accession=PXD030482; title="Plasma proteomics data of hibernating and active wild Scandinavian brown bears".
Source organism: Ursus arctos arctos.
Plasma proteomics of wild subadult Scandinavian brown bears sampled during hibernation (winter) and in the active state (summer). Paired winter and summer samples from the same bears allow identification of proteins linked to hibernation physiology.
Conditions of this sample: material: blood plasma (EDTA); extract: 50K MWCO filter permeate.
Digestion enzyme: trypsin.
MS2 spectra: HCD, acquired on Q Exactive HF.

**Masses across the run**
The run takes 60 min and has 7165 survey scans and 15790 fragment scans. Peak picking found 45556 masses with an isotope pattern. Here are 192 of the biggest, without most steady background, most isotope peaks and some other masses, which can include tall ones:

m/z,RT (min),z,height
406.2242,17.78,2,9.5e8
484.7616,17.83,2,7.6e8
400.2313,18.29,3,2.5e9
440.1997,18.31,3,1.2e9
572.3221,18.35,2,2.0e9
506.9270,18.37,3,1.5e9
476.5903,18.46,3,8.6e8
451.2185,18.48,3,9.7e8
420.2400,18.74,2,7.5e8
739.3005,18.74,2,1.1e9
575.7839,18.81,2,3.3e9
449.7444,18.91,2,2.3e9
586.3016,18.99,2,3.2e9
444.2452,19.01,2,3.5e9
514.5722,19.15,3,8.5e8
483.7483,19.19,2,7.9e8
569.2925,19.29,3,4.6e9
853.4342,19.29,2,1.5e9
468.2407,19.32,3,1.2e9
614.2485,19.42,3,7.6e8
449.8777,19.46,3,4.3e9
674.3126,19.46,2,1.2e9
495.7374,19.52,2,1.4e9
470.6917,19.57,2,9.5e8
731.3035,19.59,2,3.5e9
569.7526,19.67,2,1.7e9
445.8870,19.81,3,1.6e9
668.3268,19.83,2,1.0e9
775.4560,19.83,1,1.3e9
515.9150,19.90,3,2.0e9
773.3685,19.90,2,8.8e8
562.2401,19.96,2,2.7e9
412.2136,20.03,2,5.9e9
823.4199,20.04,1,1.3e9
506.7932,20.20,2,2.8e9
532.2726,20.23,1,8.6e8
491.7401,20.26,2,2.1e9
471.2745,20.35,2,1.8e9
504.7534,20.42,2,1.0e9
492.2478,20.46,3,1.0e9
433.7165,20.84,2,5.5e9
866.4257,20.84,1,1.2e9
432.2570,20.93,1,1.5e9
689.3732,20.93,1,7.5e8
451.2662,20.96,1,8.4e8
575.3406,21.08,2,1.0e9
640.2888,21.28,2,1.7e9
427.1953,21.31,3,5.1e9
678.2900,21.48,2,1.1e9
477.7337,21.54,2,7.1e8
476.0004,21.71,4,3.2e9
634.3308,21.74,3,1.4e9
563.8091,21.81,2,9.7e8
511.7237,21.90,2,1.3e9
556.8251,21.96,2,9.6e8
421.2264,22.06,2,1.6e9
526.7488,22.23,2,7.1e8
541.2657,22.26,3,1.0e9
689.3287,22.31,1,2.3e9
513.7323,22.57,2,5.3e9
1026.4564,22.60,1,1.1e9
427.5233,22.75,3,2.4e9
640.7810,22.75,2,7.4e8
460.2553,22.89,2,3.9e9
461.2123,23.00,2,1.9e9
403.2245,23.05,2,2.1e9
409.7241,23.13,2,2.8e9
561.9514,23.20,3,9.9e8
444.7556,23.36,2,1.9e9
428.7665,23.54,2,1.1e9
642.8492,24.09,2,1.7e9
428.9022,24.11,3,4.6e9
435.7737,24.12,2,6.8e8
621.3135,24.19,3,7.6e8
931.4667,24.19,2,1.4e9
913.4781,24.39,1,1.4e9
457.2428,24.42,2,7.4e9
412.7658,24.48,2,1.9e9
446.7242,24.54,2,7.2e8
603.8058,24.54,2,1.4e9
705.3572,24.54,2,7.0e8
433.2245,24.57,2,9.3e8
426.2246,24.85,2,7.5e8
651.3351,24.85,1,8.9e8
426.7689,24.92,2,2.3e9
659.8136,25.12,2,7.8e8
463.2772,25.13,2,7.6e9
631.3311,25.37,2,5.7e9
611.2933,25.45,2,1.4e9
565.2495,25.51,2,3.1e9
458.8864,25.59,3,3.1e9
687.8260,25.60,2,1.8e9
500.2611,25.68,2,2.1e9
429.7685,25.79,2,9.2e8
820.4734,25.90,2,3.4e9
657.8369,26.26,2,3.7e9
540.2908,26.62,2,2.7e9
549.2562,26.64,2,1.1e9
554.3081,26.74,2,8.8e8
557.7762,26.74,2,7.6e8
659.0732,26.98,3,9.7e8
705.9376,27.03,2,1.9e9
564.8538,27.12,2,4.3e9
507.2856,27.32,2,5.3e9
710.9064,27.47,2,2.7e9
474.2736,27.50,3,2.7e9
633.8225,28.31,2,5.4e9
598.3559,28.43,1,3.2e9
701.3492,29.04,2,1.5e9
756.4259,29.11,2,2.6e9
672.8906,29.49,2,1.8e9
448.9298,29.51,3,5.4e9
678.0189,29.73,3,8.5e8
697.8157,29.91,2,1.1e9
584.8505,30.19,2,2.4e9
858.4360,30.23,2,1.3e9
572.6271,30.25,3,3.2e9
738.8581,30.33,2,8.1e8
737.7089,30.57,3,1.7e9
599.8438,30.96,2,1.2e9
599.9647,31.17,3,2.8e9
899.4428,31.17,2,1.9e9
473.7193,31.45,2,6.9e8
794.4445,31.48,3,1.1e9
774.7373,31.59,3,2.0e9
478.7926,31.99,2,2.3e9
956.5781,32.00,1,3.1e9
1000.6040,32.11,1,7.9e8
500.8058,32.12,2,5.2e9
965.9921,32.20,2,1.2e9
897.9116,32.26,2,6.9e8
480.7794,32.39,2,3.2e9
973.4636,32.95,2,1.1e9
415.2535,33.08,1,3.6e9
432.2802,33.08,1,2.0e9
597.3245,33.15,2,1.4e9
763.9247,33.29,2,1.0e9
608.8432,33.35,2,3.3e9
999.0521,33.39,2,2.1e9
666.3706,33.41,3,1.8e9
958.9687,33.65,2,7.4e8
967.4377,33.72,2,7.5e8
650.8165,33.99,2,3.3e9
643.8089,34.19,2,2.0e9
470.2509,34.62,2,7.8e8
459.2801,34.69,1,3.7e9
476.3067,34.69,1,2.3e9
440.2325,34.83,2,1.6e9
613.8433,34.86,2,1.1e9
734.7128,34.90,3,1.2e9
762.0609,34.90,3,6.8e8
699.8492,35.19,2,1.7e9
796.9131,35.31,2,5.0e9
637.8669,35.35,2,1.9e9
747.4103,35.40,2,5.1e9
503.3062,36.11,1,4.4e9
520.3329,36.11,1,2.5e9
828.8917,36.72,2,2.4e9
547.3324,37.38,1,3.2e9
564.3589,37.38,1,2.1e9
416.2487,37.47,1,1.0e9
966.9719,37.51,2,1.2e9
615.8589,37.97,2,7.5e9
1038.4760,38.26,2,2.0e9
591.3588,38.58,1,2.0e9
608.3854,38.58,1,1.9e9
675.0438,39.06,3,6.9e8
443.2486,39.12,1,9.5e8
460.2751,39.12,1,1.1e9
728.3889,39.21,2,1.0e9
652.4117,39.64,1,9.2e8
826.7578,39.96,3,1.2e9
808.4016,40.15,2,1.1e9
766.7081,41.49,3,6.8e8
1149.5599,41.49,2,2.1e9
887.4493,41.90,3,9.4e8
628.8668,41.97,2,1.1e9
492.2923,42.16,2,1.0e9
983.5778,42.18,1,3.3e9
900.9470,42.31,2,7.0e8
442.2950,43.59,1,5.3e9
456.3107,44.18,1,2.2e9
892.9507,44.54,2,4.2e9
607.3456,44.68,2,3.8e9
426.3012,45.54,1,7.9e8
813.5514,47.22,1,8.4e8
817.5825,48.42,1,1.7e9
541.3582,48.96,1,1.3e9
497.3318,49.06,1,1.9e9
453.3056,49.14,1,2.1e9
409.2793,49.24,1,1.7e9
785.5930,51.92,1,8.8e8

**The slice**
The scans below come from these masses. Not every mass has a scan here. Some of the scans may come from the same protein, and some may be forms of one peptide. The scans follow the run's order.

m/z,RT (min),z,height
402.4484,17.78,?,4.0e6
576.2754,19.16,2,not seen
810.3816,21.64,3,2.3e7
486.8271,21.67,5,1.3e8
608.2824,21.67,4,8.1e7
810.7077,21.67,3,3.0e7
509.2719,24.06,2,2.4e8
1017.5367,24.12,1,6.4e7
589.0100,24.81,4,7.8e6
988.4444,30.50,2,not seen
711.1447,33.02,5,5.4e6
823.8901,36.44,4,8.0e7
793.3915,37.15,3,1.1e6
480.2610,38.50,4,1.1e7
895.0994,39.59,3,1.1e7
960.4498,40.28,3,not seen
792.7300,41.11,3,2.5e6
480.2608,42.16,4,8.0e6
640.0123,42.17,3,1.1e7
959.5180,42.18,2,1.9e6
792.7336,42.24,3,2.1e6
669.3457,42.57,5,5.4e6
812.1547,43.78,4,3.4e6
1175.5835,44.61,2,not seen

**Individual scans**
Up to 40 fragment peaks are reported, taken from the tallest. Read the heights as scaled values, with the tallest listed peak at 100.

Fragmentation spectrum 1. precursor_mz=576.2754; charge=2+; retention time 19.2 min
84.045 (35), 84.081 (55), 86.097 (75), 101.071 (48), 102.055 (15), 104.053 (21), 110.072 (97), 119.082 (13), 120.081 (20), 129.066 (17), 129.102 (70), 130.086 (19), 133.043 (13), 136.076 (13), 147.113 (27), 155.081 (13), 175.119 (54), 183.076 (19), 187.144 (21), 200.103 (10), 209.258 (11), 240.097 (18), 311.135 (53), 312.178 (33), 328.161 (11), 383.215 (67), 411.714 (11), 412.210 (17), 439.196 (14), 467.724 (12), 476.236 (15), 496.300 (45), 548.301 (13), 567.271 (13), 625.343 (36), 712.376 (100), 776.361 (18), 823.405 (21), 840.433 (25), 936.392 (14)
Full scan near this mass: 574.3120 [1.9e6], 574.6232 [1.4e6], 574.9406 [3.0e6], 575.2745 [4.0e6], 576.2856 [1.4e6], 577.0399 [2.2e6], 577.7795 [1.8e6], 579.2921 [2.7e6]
Suggested sequence: EAQQ[Ammonia-loss]SEIAHR
Confidence in the match: 55%
Not ruled out: EAQ[Ammonia-loss]QSEIAHR, probability 20%; other, probability 25%
Positional isomers that this scan does not fully resolve.
Interpreted peaks (top candidate):
175.119	y1
312.178	y2
383.215	y3
496.300	y4
625.343	y5
712.376	y6
823.405	y7
412.210	y7^2+
476.236	y8^2+
467.724	y8-NH3^2+
183.076	b2-H2O
311.135	b3-H2O
102.055	a1
567.271	parent-H2O^2+
200.103	int AQ
240.097	int QQ[Ammonia-loss]
84.045	immonium E-H2O
86.097	immonium L/I
101.071	immonium Q
110.072	immonium H

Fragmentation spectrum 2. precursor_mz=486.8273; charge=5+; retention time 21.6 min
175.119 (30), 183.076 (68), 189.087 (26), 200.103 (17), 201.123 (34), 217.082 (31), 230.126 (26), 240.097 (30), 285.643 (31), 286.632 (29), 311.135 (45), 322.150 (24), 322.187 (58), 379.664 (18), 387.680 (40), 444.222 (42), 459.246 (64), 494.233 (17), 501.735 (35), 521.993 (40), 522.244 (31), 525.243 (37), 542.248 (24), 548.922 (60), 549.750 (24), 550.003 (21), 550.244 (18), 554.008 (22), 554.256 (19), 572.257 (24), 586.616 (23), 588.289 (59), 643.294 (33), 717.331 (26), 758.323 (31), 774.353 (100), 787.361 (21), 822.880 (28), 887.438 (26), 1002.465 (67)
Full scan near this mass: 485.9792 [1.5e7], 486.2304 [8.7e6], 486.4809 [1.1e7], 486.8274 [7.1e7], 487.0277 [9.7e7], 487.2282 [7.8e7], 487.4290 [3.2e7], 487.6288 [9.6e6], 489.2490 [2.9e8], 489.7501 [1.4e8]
Suggested sequence: EAQQSEIAHRYN[Deamidated]DLGEEHFR
Confidence in the match: 95%
Interpreted peaks:
175.119	y1
322.187	y2
459.246	y3
230.126	y3^2+
588.289	y4
717.331	y5
774.353	y6
387.680	y6^2+
887.438	y7
444.222	y7^2+
1002.465	y8
501.735	y8^2+
787.361	y12^2+
525.243	y12^3+
822.880	y13^2+
548.922	y13^3+
586.616	y14^3+
285.643	y4-H2O^2+
550.244	y9-H2O^2+
183.076	b2-H2O
311.135	b3-H2O
189.087	int SE-CO
200.103	int AQ
217.082	int SE
572.257	int HRYN[Deamidated]

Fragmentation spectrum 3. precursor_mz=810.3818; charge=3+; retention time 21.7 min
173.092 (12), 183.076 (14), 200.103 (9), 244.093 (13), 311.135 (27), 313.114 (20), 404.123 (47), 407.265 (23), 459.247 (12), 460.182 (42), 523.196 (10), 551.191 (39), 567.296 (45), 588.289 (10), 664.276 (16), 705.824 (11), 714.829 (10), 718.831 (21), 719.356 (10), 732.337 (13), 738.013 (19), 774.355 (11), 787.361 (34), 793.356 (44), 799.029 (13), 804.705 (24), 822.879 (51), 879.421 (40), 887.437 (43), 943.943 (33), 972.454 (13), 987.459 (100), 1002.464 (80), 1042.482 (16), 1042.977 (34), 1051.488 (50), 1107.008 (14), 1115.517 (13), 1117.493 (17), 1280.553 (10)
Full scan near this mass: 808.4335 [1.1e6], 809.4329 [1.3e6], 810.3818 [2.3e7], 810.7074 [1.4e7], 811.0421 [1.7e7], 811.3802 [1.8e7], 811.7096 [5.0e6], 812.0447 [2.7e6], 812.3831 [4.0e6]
Against scan 2, the neutral mass is about 0.98 Da lighter. Recurring here: scan 2's y3, y4, y6, y7 and y8.
Suggested sequence: EAQQSEIAHRYNDLGEEHFR
Confidence in the match: 90%
Interpreted peaks:
459.247	y3
588.289	y4
774.355	y6
887.437	y7
1002.464	y8
1042.482	y17-NH3^2+
183.076	b2-H2O
311.135	b3-H2O
705.824	b12-NH3^2+
173.092	a2
804.705	parent-NH3^3+
1042.977	y17-NH3^2+ isotope

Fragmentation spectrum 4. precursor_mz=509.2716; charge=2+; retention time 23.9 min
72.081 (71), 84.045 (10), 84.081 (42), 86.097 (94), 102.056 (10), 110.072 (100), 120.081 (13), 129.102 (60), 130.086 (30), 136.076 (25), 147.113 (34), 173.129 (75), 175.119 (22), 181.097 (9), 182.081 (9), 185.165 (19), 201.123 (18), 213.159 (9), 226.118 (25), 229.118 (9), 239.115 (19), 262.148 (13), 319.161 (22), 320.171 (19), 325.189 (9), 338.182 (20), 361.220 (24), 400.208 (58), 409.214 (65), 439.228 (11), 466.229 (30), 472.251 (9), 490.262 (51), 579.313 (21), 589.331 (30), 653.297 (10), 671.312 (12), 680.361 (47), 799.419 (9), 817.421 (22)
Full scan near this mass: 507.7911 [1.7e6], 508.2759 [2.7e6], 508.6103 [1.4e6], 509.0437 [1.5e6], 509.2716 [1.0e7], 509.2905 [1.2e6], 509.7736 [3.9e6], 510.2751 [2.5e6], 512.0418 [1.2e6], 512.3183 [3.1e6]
Suggested sequence: SLHTLFGDK
Confidence in the match: 99%
Interpreted peaks:
147.113	y1
319.161	y3
466.229	y4
579.313	y5
680.361	y6
817.421	y7
409.214	y7^2+
201.123	b2
338.182	b3
439.228	b4
129.102	y1-H2O
130.086	y1-NH3
400.208	y7-H2O^2+
320.171	b3-H2O
173.129	a2
239.115	int HT
84.081	immonium K-NH3
86.097	immonium L/I
110.072	immonium H
120.081	immonium F

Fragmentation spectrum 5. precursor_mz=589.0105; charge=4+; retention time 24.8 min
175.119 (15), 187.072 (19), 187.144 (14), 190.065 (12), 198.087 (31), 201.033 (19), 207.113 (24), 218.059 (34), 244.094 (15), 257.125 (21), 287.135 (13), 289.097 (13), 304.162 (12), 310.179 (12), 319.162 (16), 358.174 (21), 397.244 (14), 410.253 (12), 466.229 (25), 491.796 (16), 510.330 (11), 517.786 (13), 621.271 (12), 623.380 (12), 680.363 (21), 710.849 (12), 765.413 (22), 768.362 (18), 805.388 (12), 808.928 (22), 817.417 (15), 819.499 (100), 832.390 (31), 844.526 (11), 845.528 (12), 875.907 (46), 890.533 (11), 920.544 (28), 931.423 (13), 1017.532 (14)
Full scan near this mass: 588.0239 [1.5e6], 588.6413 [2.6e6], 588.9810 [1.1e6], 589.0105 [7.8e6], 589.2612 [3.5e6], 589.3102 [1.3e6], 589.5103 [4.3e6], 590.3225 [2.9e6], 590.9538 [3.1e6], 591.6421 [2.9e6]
Against scan 4, this peptide measures about 1335.48 Da heavier. Shared peaks include scan 4's y3, y4, y6 and y7.
Suggested sequence: GC[Carbamidomethyl]AADQSGADC[Carbamidomethyl]DKSLHTLFGDK
Confidence in the match: 99%
Interpreted peaks:
319.162	y3
466.229	y4
680.363	y6
817.417	y7
1017.532	y9
710.849	y12^2+
768.362	y13^2+
832.390	y15^2+
875.907	y16^2+
218.059	b2
289.097	b3
931.423	y17-NH3^2+
190.065	a2
244.094	int GAD

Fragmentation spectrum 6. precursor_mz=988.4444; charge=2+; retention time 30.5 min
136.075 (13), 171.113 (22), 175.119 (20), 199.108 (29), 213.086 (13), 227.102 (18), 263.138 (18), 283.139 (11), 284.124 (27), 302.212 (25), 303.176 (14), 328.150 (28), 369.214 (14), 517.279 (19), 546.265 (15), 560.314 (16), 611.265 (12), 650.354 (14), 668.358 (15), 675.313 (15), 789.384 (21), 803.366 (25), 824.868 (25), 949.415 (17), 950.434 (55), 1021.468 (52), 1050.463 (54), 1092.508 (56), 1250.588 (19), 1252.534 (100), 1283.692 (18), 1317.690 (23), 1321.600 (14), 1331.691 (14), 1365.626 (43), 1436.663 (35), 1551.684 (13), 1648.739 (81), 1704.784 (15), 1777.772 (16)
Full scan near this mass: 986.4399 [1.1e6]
Suggested sequence: TPEPDALC[Carbamidomethyl]AAFQENEQR
Confidence in the match: 99%
Interpreted peaks:
175.119	y1
303.176	y2
546.265	y4
675.313	y5
803.366	y6
950.434	y7
1021.468	y8
1092.508	y9
1252.534	y10
1365.626	y11
1436.663	y12
1551.684	y13
1648.739	y14
824.868	y14^2+
1777.772	y15
199.108	b2
328.150	b3
611.265	b6
171.113	a2
213.086	int PD
227.102	int PE
284.124	int PDA

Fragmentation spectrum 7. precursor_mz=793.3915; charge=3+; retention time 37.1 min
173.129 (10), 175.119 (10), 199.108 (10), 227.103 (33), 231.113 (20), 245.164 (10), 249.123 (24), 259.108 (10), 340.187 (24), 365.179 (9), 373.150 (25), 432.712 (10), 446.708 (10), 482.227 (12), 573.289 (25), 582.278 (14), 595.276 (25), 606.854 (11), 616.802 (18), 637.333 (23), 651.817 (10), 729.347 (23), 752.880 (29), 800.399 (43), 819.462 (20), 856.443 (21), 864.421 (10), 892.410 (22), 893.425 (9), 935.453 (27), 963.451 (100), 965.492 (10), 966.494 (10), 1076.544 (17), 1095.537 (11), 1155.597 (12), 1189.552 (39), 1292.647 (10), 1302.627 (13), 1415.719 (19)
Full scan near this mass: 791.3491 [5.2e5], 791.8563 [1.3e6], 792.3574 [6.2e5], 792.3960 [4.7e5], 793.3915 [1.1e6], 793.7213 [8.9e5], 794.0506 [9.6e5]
Suggested sequence: [Formyl]-RHPYFYAPELLYYAQQYK
Confidence in the match: 80%
Not ruled out: other, probability 20%
Interpreted peaks:
637.333	y5
800.399	y6
1076.544	y8
582.278	b4
729.347	b5
365.179	b5^2+
892.410	b6
446.708	b6^2+
963.451	b7
482.227	b7^2+
1189.552	b9
595.276	b9^2+
1302.627	b10
651.817	b10^2+
1415.719	b11
864.421	a6
935.453	a7
199.108	int PE-CO
227.103	int PE
340.187	int PEL

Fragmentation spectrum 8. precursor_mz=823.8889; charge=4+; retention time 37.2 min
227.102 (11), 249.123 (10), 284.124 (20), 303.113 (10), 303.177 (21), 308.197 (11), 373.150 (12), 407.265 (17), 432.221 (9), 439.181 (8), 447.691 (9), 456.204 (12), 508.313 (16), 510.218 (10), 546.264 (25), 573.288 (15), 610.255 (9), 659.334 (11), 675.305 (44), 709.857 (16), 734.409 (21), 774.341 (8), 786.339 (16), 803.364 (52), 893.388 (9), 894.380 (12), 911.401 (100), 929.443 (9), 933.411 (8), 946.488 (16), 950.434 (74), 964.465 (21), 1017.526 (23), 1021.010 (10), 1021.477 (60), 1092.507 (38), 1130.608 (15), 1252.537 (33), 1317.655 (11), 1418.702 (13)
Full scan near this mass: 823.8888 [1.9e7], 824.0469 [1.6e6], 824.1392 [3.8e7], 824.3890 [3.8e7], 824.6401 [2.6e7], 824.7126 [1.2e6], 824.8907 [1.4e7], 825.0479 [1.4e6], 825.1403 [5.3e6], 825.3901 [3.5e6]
Compared with scan 6, the neutral mass is about 1316.65 Da heavier. The peaks in common include that scan's y2, y4, y5, y6, y7, y8, y9 and y10.
Suggested sequence: HKDDNPGFPPLVTPEPDALC[Carbamidomethyl]AAFQENEQR
Confidence in the match: 99%
Interpreted peaks:
303.177	y2
432.221	y3
546.264	y4
675.305	y5
803.364	y6
950.434	y7
1021.477	y8
1092.507	y9
1252.537	y10
610.255	b5
911.401	b8
456.204	b8^2+
1317.655	b12
659.334	b12^2+
1418.702	b13
709.857	b13^2+
964.465	b18^2+
1021.010	b19^2+
786.339	y6-NH3
933.411	y7-NH3
893.388	b8-H2O
894.380	b8-NH3
447.691	b8-NH3^2+
227.102	int PE
284.124	int PDA
303.113	int C[Carbamidomethyl]AA
308.197	int PPL
407.265	int PPLV
439.181	int PEPD
508.313	int PPLVT
510.218	int PEPDA

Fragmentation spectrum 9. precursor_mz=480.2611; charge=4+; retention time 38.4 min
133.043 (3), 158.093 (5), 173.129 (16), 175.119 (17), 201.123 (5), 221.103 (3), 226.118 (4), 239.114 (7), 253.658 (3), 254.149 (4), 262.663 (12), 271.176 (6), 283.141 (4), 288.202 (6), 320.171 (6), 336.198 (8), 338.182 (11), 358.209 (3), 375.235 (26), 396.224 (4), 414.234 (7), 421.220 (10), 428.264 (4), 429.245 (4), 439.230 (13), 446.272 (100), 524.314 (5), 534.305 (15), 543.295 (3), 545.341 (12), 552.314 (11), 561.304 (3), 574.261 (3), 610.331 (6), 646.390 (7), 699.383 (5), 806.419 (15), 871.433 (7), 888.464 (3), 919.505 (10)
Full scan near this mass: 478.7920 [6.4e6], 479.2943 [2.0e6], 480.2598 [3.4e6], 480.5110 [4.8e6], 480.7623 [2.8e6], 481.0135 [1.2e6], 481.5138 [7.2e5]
Relative to scan 4, the neutral mass is about 900.49 Da heavier. Recurring here: scan 4's b2, b3 and b4.
Suggested sequence: SLHTLFGDKLC[Carbamidomethyl]TVASLR
Confidence in the match: 99%
Interpreted peaks:
175.119	y1
288.202	y2
375.235	y3
446.272	y4
545.341	y5
646.390	y6
806.419	y7
919.505	y8
610.331	y11^2+
201.123	b2
338.182	b3
439.230	b4
552.314	b5
699.383	b6
871.433	b8
158.093	y1-NH3
271.176	y2-NH3
358.209	y3-NH3
428.264	y4-H2O
429.245	y4-NH3
320.171	b3-H2O
421.220	b4-H2O
534.305	b5-H2O
173.129	a2
221.103	int HT-H2O
239.114	int HT
414.234	int GDKL
133.043	immonium C(cam)

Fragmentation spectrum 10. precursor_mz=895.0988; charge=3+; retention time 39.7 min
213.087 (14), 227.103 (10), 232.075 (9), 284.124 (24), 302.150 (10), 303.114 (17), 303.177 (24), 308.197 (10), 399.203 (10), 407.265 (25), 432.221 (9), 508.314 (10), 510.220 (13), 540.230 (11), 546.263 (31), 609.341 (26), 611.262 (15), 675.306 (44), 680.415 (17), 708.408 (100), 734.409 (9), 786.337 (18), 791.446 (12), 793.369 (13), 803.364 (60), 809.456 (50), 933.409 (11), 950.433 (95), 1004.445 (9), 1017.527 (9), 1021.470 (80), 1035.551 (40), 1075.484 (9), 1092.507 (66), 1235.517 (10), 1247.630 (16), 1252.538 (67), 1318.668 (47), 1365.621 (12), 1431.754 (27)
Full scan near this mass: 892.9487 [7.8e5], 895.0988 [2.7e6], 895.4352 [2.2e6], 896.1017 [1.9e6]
Relative to scan 8, the neutral mass is about 609.25 Da lighter. Shared peaks include scan 8's y3, y4, y5, y6, y7, y8, y9 and y10. Moved by the same mass: scan 8's b8 to 302.150 (b3 here), b12 to 708.408 (b7 here), b13 to 809.456 (b8 here).
Suggested sequence: PGFPPLVTPEPDALC[Carbamidomethyl]AAFQENEQR
Confidence in the match: 99%
Interpreted peaks:
303.177	y2
432.221	y3
546.263	y4
675.306	y5
803.364	y6
950.433	y7
1021.470	y8
1092.507	y9
1252.538	y10
1365.621	y11
302.150	b3
399.203	b4
609.341	b6
708.408	b7
809.456	b8
1035.551	b10
1247.630	b12
1318.668	b13
1431.754	b14
786.337	y6-NH3
933.409	y7-NH3
1004.445	y8-NH3
1075.484	y9-NH3
1235.517	y10-NH3
791.446	b8-H2O
680.415	a7
213.087	int PD
227.103	int PE
232.075	int C[Carbamidomethyl]A
284.124	int PDA
303.114	int C[Carbamidomethyl]AA
308.197	int PPL
407.265	int PPLV
508.314	int PPLVT
510.220	int PEPDA

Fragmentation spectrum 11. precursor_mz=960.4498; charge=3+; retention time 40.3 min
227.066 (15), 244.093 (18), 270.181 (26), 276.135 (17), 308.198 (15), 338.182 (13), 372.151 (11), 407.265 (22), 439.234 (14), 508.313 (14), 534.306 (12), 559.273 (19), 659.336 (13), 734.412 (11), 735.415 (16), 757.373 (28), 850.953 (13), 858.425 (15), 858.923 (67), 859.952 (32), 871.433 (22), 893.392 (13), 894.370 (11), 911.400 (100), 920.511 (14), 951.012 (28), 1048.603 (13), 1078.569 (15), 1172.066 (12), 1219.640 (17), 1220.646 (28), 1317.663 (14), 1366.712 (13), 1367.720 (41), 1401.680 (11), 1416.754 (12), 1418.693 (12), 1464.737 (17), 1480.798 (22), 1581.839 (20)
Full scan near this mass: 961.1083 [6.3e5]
Relative to scan 8, the neutral mass is about 413.20 Da lighter. The peaks in common include that scan's b8, b12, b12^2+ and b13.
Suggested sequence: HKDDNPGFPPLVTPEPDALC[Carbamidomethyl]AAFQEN
Confidence in the match: 60%
Not ruled out: other, probability 40%
Interpreted peaks:
911.400	b8
1317.663	b12
659.336	b12^2+
1418.693	b13
871.433	b16^2+
1172.066	b22^2+
244.093	y2-H2O
372.151	y3-H2O
893.392	b8-H2O
894.370	b8-NH3
1401.680	b13-NH3
308.198	int PPL
407.265	int PPLV
508.313	int PPLVT

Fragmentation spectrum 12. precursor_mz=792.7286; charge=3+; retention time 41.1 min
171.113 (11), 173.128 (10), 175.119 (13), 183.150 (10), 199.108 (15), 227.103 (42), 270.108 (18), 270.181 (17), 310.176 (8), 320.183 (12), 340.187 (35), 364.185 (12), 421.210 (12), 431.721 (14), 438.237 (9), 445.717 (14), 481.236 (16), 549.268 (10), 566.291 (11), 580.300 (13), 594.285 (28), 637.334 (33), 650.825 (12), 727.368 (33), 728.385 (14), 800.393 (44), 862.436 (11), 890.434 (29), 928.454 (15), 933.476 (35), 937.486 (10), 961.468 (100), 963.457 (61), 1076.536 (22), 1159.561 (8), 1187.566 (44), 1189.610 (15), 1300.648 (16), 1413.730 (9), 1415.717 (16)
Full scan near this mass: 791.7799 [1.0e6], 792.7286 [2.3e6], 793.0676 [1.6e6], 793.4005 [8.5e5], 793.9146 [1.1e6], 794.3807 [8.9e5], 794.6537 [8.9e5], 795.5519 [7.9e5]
Suggested sequence: [Delta:H(2)C(2)]-RHPYFYAPELLYYAQQYK
Confidence in the match: 85%
Not ruled out: other, probability 15%
Interpreted peaks:
310.176	y2
438.237	y3
566.291	y4
637.334	y5
800.393	y6
963.457	y7
1076.536	y8
1189.610	y9
1415.717	y11
320.183	b2
580.300	b4
727.368	b5
364.185	b5^2+
890.434	b6
445.717	b6^2+
961.468	b7
481.236	b7^2+
1187.566	b9
594.285	b9^2+
1300.648	b10
650.825	b10^2+
1413.730	b11
421.210	y3-NH3
549.268	y4-NH3
862.436	a6
933.476	a7
1159.561	a9
199.108	int PE-CO
227.103	int PE
340.187	int PEL

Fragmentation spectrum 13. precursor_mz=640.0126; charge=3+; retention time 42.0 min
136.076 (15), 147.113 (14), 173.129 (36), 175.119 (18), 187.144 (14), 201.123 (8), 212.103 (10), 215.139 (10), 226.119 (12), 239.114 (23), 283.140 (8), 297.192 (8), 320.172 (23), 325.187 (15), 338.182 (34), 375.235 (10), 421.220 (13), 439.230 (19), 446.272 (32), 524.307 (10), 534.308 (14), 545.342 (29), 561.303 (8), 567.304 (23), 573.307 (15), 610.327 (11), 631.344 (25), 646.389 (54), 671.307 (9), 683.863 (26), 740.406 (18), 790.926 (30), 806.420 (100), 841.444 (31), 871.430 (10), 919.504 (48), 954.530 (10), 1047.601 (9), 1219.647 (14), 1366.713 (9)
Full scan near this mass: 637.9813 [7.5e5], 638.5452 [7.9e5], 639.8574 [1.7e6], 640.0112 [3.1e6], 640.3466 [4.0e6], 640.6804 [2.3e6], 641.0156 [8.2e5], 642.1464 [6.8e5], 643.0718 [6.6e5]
The same neutral mass as scan 9, in a different charge state, but 4 min later. Shared peaks include that scan's y1, y3, y4, y5, y6, y7, y8 and y11^2+.
Suggested sequence: SLHTLFGDKLC[Carbamidomethyl]TVASLR
Confidence in the match: 99%
Interpreted peaks:
175.119	y1
375.235	y3
446.272	y4
545.342	y5
646.389	y6
806.420	y7
919.504	y8
1047.601	y9
524.307	y9^2+
1219.647	y11
610.327	y11^2+
1366.713	y12
683.863	y12^2+
740.406	y13^2+
790.926	y14^2+
201.123	b2
338.182	b3
439.230	b4
871.430	b8
573.307	y10-NH3^2+
320.172	b3-H2O
421.220	b4-H2O
534.308	b5-H2O
173.129	a2
187.144	int TL-CO
215.139	int TL
239.114	int HT

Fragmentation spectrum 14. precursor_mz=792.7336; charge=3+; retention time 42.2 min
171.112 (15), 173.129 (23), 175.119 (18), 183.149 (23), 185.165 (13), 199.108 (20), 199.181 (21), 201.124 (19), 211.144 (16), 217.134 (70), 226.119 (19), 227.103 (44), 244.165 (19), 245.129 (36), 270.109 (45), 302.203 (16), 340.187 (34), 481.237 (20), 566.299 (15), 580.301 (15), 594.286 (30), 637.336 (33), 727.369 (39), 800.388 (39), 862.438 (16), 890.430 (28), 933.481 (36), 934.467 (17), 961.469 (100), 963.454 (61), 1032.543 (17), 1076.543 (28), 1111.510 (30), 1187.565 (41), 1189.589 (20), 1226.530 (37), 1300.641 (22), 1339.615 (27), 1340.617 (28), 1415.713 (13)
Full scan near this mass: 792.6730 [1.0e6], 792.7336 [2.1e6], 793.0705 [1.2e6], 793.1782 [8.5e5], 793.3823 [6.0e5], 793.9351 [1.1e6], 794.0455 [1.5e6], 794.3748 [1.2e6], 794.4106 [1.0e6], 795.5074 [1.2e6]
Same precursor as scan 12. The peaks in common include scan 12's b9^2+, b10, y4, y5, y6, y7, y8 and y11.
Suggested sequence: [Delta:H(2)C(2)]-RHPYFYAPELLYYAQQYK
Confidence in the match: 70%
Not ruled out: other, probability 30%
Interpreted peaks:
566.299	y4
637.336	y5
800.388	y6
963.454	y7
1076.543	y8
1415.713	y11
580.301	b4
727.369	b5
890.430	b6
961.469	b7
481.237	b7^2+
1187.565	b9
594.286	b9^2+
1300.641	b10
862.438	a6
199.108	int PE-CO
227.103	int PE
340.187	int PEL

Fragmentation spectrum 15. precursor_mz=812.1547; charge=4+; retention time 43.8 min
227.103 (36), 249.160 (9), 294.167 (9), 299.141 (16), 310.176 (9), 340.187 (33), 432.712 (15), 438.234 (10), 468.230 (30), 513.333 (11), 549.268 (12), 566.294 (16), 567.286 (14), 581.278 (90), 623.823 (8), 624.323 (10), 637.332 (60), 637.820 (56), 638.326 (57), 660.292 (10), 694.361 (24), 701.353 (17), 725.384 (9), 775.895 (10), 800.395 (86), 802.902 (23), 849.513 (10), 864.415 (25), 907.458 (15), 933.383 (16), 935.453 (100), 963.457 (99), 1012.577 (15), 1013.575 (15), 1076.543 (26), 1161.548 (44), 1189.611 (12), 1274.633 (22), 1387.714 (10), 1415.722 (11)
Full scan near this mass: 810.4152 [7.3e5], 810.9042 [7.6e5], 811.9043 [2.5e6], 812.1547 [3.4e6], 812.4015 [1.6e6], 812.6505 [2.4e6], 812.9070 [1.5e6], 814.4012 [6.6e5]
Suggested sequence: YLYEVARRHPYFYAPELLYYAQQYK as its M+1 isotope
Confidence in the match: 90%
Interpreted peaks:
310.176	y2
438.234	y3
566.294	y4
637.332	y5
800.395	y6
963.457	y7
1076.543	y8
1415.722	y11
549.268	y4-NH3
249.160	a2
340.187	int PEL

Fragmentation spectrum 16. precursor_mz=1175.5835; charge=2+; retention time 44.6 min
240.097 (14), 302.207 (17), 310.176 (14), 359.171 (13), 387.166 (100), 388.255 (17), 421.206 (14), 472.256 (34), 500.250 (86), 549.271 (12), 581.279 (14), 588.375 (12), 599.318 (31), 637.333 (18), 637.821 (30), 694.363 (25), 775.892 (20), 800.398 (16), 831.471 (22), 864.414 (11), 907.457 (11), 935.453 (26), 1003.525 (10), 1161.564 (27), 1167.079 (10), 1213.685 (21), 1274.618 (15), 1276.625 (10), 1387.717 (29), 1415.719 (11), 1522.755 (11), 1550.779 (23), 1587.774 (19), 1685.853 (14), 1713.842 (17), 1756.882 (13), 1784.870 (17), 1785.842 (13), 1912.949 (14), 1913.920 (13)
Relative to scan 12, this peptide measures about 26.01 Da lighter. The peaks in common include scan 12's y2, y5, y6 and y11. Shifted by that mass, divided by the ion's charge: that scan's b6 to 864.414, b7 to 935.453, b9^2+ to 581.279, b10 to 1274.618, b10^2+ to 637.821.
Suggested sequence: RHPYFYAPELLYYAQQYK
Confidence in the match: 99%
Interpreted peaks:
310.176	y2
637.333	y5
800.398	y6
1415.719	y11
864.414	b6
935.453	b7
581.279	b9^2+
1274.618	b10
637.821	b10^2+
1387.717	b11
694.363	b11^2+
1550.779	b12
775.892	b12^2+
1713.842	b13
1784.870	b14
1912.949	b15
421.206	y3-NH3
549.271	y4-NH3
907.457	a7
1685.853	a13
1756.882	a14
1167.079	parent-NH3^2+

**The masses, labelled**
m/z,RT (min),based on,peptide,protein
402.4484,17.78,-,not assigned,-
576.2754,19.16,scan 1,EAQQ[Ammonia-loss]SEIAHR (uncertain),"ALB, if the peptide is right"
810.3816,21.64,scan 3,EAQQSEIAHRYNDLGEEHFR,ALB
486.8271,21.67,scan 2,EAQQSEIAHRYN[Deamidated]DLGEEHFR,ALB
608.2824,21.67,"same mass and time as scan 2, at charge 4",EAQQSEIAHRYN[Deamidated]DLGEEHFR,ALB
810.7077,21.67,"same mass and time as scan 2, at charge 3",EAQQSEIAHRYN[Deamidated]DLGEEHFR,ALB
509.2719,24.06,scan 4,SLHTLFGDK,ALB
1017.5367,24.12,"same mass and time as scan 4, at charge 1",SLHTLFGDK,ALB
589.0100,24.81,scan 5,GC[Carbamidomethyl]AADQSGADC[Carbamidomethyl]DKSLHTLFGDK,ALB
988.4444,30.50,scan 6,TPEPDALC[Carbamidomethyl]AAFQENEQR,ALB
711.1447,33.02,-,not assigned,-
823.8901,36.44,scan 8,HKDDNPGFPPLVTPEPDALC[Carbamidomethyl]AAFQENEQR,ALB
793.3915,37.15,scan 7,[Formyl]-RHPYFYAPELLYYAQQYK (uncertain),"ALB, if the peptide is right"
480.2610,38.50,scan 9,SLHTLFGDKLC[Carbamidomethyl]TVASLR,ALB
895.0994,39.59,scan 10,PGFPPLVTPEPDALC[Carbamidomethyl]AAFQENEQR,ALB
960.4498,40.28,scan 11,HKDDNPGFPPLVTPEPDALC[Carbamidomethyl]AAFQEN (uncertain),"ALB, if the peptide is right"
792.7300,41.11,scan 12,[Delta:H(2)C(2)]-RHPYFYAPELLYYAQQYK,ALB
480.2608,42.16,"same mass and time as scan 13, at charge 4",SLHTLFGDKLC[Carbamidomethyl]TVASLR,ALB
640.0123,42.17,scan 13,SLHTLFGDKLC[Carbamidomethyl]TVASLR,ALB
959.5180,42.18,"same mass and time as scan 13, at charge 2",SLHTLFGDKLC[Carbamidomethyl]TVASLR,ALB
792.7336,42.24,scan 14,[Delta:H(2)C(2)]-RHPYFYAPELLYYAQQYK (uncertain),"ALB, if the peptide is right"
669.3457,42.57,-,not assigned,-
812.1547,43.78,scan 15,YLYEVARRHPYFYAPELLYYAQQYK as its M+1 isotope,ALB
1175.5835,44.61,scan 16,RHPYFYAPELLYYAQQYK,ALB

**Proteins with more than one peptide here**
- Scans 2, 3, 4, 5, 6, 8, 9, 10, 12, 13, 15 and 16: 9 peptides of Albumin (ALB, A0A384C9B0, Ursus maritimus). These scans cover residues 25-44, 76-105, 129-157 and 162-186 of its 608 residues. Scans 1, 7, 11 and 14 may belong here too.